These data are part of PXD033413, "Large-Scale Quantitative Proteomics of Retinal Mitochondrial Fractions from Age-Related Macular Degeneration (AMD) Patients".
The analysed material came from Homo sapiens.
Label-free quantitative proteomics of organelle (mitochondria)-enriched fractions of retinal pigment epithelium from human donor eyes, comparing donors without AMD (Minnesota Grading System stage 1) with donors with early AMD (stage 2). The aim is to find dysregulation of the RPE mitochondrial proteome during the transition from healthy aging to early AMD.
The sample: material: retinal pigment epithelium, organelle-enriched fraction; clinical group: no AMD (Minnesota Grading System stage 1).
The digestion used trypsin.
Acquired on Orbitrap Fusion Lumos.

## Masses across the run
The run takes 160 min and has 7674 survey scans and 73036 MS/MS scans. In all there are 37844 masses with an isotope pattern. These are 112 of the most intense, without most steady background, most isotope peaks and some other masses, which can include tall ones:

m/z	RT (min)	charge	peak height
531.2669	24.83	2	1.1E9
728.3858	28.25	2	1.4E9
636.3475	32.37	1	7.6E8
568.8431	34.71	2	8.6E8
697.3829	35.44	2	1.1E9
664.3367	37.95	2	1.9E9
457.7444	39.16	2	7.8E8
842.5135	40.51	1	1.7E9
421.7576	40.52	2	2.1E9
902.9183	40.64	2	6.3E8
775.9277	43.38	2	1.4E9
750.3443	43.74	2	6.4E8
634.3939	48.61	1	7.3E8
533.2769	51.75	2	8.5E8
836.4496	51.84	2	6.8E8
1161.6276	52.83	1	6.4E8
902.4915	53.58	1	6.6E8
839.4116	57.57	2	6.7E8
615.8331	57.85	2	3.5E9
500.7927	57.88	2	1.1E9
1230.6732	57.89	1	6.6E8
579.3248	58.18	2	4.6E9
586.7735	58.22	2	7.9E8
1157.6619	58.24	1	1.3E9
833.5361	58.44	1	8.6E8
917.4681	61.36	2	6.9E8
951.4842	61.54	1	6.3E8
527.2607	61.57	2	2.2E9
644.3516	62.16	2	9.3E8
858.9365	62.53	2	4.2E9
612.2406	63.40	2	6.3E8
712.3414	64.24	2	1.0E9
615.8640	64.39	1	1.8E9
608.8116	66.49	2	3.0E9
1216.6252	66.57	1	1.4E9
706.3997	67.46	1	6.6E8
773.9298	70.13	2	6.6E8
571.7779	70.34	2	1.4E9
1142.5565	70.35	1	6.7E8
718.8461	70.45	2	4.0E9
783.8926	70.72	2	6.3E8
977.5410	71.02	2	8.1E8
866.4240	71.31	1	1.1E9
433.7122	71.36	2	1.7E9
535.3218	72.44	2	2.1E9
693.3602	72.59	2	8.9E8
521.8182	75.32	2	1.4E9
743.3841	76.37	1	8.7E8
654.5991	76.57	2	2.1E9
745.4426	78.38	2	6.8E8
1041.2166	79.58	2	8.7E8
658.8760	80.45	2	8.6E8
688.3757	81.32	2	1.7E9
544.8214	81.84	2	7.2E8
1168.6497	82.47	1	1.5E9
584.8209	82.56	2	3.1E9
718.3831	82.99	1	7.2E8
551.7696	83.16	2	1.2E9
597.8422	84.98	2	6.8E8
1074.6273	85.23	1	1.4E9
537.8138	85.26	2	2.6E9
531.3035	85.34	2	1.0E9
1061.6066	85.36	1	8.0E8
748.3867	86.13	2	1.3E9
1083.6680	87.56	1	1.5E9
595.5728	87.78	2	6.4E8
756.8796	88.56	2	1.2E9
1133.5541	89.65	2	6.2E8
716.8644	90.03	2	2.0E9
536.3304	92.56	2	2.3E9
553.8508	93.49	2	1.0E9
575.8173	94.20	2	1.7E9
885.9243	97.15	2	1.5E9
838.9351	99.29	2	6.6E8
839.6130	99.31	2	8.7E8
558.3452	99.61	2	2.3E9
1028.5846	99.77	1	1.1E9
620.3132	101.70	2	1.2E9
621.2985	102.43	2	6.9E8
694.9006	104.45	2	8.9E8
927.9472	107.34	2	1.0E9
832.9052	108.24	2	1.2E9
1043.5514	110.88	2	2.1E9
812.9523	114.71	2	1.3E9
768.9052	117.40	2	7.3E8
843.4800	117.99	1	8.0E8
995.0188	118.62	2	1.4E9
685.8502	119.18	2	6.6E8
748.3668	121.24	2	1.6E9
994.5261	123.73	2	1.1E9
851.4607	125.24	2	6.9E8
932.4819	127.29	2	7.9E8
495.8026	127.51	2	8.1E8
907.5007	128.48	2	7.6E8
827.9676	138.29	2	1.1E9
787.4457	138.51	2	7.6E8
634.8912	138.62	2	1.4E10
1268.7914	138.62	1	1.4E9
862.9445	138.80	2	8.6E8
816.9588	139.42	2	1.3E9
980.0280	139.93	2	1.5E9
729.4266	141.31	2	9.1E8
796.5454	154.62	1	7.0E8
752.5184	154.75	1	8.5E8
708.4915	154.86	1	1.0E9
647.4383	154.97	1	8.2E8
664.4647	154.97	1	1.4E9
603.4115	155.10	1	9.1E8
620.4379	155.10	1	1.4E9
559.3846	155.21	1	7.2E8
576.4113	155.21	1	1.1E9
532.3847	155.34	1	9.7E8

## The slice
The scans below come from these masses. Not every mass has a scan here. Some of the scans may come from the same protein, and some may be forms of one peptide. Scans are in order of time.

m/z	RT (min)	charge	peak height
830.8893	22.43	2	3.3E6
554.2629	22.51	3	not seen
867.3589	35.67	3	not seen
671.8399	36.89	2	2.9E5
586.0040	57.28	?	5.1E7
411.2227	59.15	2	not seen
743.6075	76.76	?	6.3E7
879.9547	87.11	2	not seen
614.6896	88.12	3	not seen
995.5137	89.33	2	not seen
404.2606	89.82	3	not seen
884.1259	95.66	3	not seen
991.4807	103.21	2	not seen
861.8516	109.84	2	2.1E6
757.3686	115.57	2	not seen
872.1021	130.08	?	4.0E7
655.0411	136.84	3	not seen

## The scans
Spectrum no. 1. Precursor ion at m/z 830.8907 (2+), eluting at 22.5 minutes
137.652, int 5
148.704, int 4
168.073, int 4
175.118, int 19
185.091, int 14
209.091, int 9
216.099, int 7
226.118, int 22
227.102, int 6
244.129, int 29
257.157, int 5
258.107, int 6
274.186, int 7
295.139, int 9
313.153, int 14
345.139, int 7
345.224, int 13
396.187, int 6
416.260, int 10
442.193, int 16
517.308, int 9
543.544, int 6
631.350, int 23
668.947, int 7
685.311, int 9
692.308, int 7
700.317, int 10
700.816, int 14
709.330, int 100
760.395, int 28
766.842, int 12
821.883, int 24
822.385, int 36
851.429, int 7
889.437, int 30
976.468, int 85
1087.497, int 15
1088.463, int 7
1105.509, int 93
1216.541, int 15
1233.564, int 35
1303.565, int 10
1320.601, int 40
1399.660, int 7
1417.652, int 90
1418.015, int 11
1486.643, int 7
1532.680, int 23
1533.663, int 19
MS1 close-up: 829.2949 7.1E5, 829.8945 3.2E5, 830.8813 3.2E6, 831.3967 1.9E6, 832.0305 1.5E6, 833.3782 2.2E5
Interpreted peaks: 175.118 = y1, 185.091 = internal-PS, 216.099 = internal-SQ, 226.118 = b2-H2O, 227.102 = b2-NH3, 244.129 = b2, 257.157 = y2-NH3, 258.107 = internal-QE, 274.186 = y2, 295.139 = internal-PSQ-H2O, 313.153 = internal-PSQ, 345.139 = internal-SQE, 345.224 = y3, 416.260 = y4, 442.193 = b8-H2O++, 517.308 = y5, 631.350 = y6, 685.311 = b6, 700.317 = y13-H2O++, 700.816 = y13-NH3++, 709.330 = y13++, 760.395 = y7, 766.842 = y14++, 821.883 = p-H2O++, 822.385 = p-NH3++, 889.437 = y8, 976.468 = y9, 1087.497 = y10-H2O, 1105.509 = y10, 1216.541 = y11-NH3, 1233.564 = y11, 1303.565 = y12-NH3, 1320.601 = y12, 1417.652 = y13, 1532.680 = y14
Best hit: KDPSQESEENTAAVR
Conf.: 0.99

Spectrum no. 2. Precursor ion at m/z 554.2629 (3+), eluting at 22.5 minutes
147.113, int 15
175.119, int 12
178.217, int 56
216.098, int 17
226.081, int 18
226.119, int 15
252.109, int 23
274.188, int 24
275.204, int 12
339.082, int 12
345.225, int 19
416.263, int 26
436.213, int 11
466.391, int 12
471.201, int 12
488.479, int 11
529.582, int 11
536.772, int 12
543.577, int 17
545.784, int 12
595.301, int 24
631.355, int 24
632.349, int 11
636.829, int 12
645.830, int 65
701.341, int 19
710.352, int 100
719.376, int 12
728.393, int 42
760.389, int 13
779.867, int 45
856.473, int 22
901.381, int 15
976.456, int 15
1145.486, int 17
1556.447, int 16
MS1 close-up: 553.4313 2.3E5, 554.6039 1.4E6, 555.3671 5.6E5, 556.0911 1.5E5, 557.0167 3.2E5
The same neutral mass as scan 1, in a different charge state and at about the same time. Shared peaks include scan 1's y1, y2, y3, y4, y6, y7 and y9.
Interpreted peaks: 175.119 = y1, 226.119 = b2-H2O, 274.188 = y2, 345.225 = y3, 416.263 = y4, 436.213 = y8-H2O++, 631.355 = y6, 760.389 = y7, 901.381 = b8, 976.456 = y9
Best hit: KDPSQESEENTAAVR
Conf.: 0.99

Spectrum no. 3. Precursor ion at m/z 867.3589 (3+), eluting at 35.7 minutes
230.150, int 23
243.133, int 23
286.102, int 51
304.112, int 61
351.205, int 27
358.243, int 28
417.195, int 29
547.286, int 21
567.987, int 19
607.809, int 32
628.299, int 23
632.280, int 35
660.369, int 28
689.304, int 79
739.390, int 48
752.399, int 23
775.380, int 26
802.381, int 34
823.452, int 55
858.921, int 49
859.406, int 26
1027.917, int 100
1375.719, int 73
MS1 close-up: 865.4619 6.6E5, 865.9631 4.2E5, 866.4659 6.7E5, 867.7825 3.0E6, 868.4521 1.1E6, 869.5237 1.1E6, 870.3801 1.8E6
Interpreted peaks: 243.133 = internal-EL, 286.102 = b3-H2O, 304.112 = b3, 417.195 = b4, 632.280 = y5, 689.304 = y6, 802.381 = y7, 1027.917 = y17++
Best hit: SSELEPEC(cam)DQC(cam)KDGYIGPNC(cam)NK
Conf.: 0.90

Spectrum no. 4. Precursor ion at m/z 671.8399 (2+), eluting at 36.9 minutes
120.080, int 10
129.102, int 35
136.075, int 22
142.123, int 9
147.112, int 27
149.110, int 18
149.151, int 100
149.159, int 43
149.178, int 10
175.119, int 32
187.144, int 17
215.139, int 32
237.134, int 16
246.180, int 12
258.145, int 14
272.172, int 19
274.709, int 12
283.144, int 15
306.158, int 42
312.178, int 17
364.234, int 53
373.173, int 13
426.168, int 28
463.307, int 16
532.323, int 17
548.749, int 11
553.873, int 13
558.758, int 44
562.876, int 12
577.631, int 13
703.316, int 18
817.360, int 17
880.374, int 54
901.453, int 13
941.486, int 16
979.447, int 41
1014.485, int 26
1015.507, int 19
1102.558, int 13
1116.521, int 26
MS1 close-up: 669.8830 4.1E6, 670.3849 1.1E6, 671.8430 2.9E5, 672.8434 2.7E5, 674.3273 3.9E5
Interpreted peaks: 120.080 = Imm-F, 129.102 = y1-H2O, 147.112 = y1, 258.145 = y2-H2O, 364.234 = b3, 373.173 = y3-H2O, 463.307 = b4, 558.758 = y10++, 880.374 = y8, 979.447 = y9, 1116.521 = y10
Best hit: ILHVNGFNGDEK
Conf.: 0.90

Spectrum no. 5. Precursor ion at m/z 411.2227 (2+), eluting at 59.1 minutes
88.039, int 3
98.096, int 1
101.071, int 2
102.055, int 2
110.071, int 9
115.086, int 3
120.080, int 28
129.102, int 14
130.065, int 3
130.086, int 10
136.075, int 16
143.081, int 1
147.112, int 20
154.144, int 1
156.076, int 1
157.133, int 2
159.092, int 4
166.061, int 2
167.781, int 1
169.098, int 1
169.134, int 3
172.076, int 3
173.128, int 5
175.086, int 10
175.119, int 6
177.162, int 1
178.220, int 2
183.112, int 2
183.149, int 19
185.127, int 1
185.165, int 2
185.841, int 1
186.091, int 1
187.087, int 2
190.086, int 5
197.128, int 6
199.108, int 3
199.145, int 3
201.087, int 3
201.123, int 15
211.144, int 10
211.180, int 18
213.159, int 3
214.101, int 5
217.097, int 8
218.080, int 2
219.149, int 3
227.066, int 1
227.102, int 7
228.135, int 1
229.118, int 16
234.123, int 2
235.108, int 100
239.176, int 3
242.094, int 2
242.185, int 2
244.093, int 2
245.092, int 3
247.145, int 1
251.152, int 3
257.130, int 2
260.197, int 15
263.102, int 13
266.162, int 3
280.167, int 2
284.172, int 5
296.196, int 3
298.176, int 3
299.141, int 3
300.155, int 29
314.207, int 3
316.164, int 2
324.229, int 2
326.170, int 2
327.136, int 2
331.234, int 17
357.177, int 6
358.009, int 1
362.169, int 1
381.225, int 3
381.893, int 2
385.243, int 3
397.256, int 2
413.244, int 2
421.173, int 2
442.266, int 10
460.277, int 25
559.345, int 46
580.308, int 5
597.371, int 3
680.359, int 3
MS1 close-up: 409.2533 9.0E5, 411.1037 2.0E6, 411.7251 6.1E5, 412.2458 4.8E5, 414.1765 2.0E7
Interpreted peaks: 88.039 = a1, 102.055 = Imm-E, 120.080 = Imm-F, 129.102 = y1-H2O, 130.086 = y1-NH3, 147.112 = y1, 157.133 = internal-AL-CO, 185.127 = internal-AL, 201.087 = internal-EA, 201.123 = internal-VE-CO, 219.149 = internal-FV-CO, 229.118 = internal-VE, 235.108 = a2, 242.185 = y2-H2O, 245.092 = b2-H2O, 247.145 = internal-FV, 260.197 = y2, 263.102 = b2, 300.155 = internal-VEA, 314.207 = y3-NH3, 331.234 = y3, 362.169 = b3, 442.266 = y4-H2O, 460.277 = y4, 559.345 = y5
Best hit: DFVEALK
Conf.: 0.98

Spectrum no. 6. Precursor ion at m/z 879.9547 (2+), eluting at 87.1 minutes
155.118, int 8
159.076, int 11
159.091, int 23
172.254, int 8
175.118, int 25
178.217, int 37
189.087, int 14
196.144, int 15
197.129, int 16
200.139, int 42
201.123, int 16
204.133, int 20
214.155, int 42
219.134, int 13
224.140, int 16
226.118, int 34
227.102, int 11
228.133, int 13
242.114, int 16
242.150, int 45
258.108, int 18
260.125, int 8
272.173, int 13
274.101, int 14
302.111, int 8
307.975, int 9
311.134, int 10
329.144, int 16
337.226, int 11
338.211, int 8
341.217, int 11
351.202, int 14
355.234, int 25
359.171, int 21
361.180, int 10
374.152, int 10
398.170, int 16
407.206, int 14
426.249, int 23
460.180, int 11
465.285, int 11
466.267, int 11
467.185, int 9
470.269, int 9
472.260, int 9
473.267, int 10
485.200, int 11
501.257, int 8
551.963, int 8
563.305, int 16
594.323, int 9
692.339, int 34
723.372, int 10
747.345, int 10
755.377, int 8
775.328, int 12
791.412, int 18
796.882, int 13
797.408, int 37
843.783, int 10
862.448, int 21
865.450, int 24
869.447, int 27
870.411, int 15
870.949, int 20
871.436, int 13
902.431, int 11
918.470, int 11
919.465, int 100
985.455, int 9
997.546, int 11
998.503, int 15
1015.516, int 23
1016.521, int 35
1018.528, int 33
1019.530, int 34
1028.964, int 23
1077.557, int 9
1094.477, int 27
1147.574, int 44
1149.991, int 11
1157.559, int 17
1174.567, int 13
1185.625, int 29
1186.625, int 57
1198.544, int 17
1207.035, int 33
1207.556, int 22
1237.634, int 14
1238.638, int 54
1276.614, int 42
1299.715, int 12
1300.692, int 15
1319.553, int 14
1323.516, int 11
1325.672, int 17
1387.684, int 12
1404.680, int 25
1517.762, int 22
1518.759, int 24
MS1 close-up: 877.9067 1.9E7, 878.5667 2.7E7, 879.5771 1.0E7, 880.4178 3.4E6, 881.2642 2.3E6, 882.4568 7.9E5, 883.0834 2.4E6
Interpreted peaks: 175.118 = y1, 214.155 = a2, 224.140 = b2-H2O, 228.133 = internal-VGA, 242.150 = b2, 337.226 = b3-H2O, 338.211 = b3-NH3, 355.234 = b3, 407.206 = y3, 465.285 = b4-H2O, 466.267 = b4-NH3, 501.257 = y10-NH3++, 594.323 = b5-H2O, 692.339 = y6, 723.372 = b6-H2O, 791.412 = y7, 862.448 = y8, 870.949 = p-H2O++, 871.436 = p-NH3++, 902.431 = y9-NH3, 919.465 = y9, 1018.528 = y10, 1019.530 = y10 isotope, 1147.574 = y11, 1276.614 = y12, 1404.680 = y13, 1517.762 = y14, 1518.759 = y14 isotope
Best hit: QLLQEEVGAVGVETMR
Conf.: 0.99

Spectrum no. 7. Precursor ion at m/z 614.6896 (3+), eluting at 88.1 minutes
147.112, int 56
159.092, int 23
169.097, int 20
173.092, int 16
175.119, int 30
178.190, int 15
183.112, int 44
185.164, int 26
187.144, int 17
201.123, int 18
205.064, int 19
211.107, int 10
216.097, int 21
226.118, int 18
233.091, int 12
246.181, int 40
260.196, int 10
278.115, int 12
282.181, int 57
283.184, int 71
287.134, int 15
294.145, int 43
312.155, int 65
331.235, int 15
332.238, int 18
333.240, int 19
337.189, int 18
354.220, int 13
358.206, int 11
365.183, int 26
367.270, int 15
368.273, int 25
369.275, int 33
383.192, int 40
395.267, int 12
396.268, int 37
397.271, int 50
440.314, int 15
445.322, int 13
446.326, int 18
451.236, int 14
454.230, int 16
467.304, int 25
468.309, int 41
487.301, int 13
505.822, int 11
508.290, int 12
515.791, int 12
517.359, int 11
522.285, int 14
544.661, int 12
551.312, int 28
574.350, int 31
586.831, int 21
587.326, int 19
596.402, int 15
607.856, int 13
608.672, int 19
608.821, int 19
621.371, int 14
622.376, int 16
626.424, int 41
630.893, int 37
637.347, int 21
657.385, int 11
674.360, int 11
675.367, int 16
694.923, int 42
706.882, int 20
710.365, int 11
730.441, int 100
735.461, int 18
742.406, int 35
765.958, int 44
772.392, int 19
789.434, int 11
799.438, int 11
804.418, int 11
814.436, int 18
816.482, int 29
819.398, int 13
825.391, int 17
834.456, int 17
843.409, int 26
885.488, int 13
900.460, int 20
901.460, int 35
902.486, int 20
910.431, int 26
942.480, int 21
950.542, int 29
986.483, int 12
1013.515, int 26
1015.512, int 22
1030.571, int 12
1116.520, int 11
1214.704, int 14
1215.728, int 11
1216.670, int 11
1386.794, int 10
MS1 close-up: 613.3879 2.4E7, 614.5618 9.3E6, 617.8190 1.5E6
Interpreted peaks: 147.112 = y1, 183.112 = a2, 211.107 = b2, 246.181 = y2, 294.145 = b3-H2O, 312.155 = b3, 365.183 = b4-H2O, 383.192 = b4, 454.230 = b5, 505.822 = y9++, 544.661 = y15+++, 551.312 = b10++, 574.350 = y10++, 608.821 = b11++, 622.376 = y11-NH3++, 626.424 = y6, 630.893 = y11++, 694.923 = y12++, 706.882 = b13++, 730.441 = y13++, 742.406 = b14++, 765.958 = y14++, 816.482 = y15++
Best hit: (pyro)-QVTAAQLHLRDPVAIVK
Conf.: 0.99

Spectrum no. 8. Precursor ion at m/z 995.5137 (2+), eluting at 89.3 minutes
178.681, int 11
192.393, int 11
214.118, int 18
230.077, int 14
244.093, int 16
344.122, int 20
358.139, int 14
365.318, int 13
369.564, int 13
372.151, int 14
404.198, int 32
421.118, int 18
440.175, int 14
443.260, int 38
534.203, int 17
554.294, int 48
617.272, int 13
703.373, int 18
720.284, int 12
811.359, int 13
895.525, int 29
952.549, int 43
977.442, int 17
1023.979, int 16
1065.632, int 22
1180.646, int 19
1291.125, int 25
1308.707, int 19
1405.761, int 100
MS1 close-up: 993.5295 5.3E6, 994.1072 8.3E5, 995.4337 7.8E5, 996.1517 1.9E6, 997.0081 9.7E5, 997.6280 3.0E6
Interpreted peaks: 214.118 = b2, 244.093 = internal-DQ, 372.151 = internal-AGDQ, 440.175 = b5-NH3, 443.260 = y4, 554.294 = y5-H2O, 895.525 = y8, 952.549 = y9, 1065.632 = y10, 1180.646 = y11, 1308.707 = y13, 1405.761 = y14
Best hit: VNAGDQPGADLGPLIT(fo)PQAK
Conf.: 0.35

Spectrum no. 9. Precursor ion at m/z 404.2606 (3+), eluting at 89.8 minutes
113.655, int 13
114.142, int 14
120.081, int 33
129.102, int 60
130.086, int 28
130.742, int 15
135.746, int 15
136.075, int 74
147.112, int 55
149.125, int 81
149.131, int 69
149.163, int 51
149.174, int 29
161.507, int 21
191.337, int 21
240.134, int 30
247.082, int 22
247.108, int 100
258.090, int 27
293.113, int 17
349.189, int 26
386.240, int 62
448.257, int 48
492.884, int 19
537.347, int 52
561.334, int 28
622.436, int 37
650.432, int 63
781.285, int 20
Interpreted peaks: 129.102 = y1-H2O, 130.086 = y1-NH3, 147.112 = y1, 349.189 = y3, 448.257 = y4, 537.347 = b5, 622.436 = a6, 650.432 = b6
Best hit: LRPLGLLVAMK
Conf.: 0.99

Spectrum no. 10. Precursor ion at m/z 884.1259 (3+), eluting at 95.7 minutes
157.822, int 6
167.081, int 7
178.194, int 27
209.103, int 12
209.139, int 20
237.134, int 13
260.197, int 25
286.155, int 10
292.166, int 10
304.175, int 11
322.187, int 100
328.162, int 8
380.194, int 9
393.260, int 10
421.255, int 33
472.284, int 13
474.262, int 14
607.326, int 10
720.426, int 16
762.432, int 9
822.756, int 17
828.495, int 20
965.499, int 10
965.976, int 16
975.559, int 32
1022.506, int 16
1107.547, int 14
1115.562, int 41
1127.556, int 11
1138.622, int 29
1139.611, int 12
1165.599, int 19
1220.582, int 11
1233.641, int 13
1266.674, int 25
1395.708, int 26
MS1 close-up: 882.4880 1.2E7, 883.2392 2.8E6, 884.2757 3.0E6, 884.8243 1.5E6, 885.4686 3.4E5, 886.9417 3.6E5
Interpreted peaks: 209.103 = internal-AH, 209.139 = internal-HV-CO, 237.134 = internal-HV, 260.197 = y2, 286.155 = internal-VW, 292.166 = internal-YK, 304.175 = b5++, 322.187 = b3, 393.260 = a4, 421.255 = b4, 472.284 = y4, 607.326 = b5, 720.426 = b6, 822.756 = y19+++, 828.495 = y7, 965.976 = y15++, 975.559 = y8, 1022.506 = y16++, 1115.562 = y17++, 1127.556 = b9, 1138.622 = y9, 1233.641 = y19++, 1266.674 = y10, 1395.708 = y11
Best hit: LAHVWLDEYKEQYFSLRPDLK
Conf.: 0.99

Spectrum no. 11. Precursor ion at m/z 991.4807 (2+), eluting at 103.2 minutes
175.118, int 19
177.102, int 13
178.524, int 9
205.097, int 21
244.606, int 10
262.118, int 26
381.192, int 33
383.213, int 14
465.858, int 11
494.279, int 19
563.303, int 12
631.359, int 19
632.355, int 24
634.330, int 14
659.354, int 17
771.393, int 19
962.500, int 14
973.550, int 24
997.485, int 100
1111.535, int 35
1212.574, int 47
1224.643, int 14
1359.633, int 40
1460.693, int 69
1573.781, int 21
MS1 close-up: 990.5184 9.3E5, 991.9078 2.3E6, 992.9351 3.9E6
Interpreted peaks: 175.118 = y1, 177.102 = a2, 205.097 = b2, 262.118 = b3, 563.303 = y5, 634.330 = y6, 771.393 = y7, 997.485 = y9, 1111.535 = y10, 1212.574 = y11, 1359.633 = y12, 1460.693 = y13, 1573.781 = y14
Best hit: GFGFITFTNPEHASVAMR
Conf.: 0.99

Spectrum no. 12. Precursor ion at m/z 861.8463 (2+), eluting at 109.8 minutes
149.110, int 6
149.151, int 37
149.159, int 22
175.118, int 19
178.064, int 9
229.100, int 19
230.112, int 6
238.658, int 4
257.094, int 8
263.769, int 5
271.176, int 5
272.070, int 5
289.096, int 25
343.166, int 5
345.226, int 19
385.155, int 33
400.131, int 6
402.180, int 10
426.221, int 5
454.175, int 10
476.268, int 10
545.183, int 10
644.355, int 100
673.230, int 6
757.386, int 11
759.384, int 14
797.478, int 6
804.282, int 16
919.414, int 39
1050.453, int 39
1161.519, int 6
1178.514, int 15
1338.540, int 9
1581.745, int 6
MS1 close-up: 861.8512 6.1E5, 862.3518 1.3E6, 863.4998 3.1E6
Interpreted peaks: 175.118 = y1, 229.100 = a2, 257.094 = b2, 271.176 = y2-NH3, 289.096 = internal-QC(cam), 345.226 = y3, 385.155 = b3, 402.180 = internal-LQC(cam), 476.268 = y4, 545.183 = b4, 644.355 = y6, 759.384 = y7, 804.282 = b6, 919.414 = y8, 1050.453 = y9, 1178.514 = y10, 1338.540 = y11
Best hit: C(pyrocam)LQC(cam)QMC(cam)DPAMGLR
Conf.: 0.75

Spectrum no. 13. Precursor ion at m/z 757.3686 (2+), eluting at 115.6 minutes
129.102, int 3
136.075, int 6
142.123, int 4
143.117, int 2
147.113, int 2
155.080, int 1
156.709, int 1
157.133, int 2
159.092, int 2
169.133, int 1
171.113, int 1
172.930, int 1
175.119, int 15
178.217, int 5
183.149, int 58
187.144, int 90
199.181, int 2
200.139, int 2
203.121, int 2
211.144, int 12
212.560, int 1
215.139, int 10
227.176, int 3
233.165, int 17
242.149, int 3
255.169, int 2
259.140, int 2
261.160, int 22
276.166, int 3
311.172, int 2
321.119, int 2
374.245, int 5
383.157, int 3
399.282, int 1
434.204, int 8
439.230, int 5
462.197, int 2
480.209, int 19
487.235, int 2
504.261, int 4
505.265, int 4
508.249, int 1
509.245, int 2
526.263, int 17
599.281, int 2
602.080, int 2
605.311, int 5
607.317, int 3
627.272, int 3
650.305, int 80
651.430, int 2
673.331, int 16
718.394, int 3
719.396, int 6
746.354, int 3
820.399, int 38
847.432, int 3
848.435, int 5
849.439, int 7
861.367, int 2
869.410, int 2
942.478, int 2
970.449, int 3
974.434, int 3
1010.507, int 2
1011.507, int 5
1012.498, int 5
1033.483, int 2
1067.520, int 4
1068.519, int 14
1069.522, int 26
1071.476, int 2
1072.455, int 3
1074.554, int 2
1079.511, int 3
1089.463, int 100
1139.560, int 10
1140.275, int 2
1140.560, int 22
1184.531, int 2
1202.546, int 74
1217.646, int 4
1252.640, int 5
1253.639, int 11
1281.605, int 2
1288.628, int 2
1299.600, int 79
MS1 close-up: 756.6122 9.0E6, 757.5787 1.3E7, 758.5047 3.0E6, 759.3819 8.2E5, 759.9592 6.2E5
Interpreted peaks: 136.075 = Imm-Y, 175.119 = y1, 183.149 = internal-IP-CO, 187.144 = a2, 211.144 = internal-IP, 215.139 = b2, 259.140 = y2-NH3, 276.166 = y2, 383.157 = internal-ID(-h2o)GD, 439.230 = y3, 480.209 = internal-PID(-h2o)GD, 508.249 = y4-H2O, 526.263 = y4, 650.305 = y11++, 673.331 = y5, 820.399 = y6, 974.434 = y8-H2O, 1089.463 = y9, 1184.531 = y10-H2O, 1202.546 = y10, 1299.600 = y11
Best hit: TIPID(-h2o)GDFFSYTR
Conf.: 0.75
Alternative assignments: TIPIDGD(-h2o)FFSYTR [0.15]

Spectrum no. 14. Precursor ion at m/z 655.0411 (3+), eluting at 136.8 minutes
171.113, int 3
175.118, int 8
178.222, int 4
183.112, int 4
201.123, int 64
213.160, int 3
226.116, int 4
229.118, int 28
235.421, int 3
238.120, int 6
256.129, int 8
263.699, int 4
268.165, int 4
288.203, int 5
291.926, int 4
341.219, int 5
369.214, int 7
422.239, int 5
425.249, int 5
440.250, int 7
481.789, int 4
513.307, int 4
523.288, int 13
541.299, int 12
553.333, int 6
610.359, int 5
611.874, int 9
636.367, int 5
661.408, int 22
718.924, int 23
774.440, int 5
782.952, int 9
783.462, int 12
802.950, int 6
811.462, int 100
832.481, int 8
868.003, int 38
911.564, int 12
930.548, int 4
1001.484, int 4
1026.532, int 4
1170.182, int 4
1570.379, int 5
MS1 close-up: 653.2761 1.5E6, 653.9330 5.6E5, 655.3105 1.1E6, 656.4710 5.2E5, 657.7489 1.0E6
Interpreted peaks: 171.113 = internal-LG, 175.118 = y1, 201.123 = a2, 229.118 = b2, 268.165 = internal-IGP, 611.874 = y11++, 661.408 = y12++, 718.924 = y13++, 774.440 = y14-NH3++, 782.952 = y14++, 802.950 = y15-NH3++, 811.462 = y15++, 832.481 = y8-NH3, 868.003 = y16++
Best hit: DLLGQDVFLIGPPGPLRR
Conf.: 0.99

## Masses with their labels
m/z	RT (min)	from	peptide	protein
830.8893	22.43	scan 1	KDPSQESEENTAAVR	SLC13A3
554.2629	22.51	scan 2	KDPSQESEENTAAVR	SLC13A3
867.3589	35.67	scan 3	SSELEPEC(cam)DQC(cam)KDGYIGPNC(cam)NK	MEGF9
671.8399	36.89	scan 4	ILHVNGFNGDEK	a variant or close relative of GNAS
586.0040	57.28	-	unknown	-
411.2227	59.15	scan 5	DFVEALK	LDHD
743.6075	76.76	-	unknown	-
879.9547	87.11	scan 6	QLLQEEVGAVGVETMR	LDHD
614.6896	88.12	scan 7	(pyro)-QVTAAQLHLRDPVAIVK	MRPL13
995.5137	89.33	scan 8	VNAGDQPGADLGPLIT(fo)PQAK (only a guess)	ALDH6A1, if the peptide is right
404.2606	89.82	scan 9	LRPLGLLVAMK	CD320
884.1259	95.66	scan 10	LAHVWLDEYKEQYFSLRPDLK	GALNT11
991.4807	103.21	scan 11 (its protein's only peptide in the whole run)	GFGFITFTNPEHASVAMR	RBM3 (rests on one peptide)
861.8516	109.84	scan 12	C(pyrocam)LQC(cam)QMC(cam)DPAMGLR (uncertain)	TNFRSF14, if the peptide is right
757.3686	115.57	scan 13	TIPID(-h2o)GDFFSYTR (site uncertain)	ALDH2
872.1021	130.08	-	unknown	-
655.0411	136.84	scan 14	DLLGQDVFLIGPPGPLRR	VWA8

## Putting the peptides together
- Scans 5 and 6: 2 peptides of Probable D-lactate dehydrogenase, mitochondrial (LDHD, Q86WU2). These scans cover residues 30-36 and 474-489 of its 507 residues.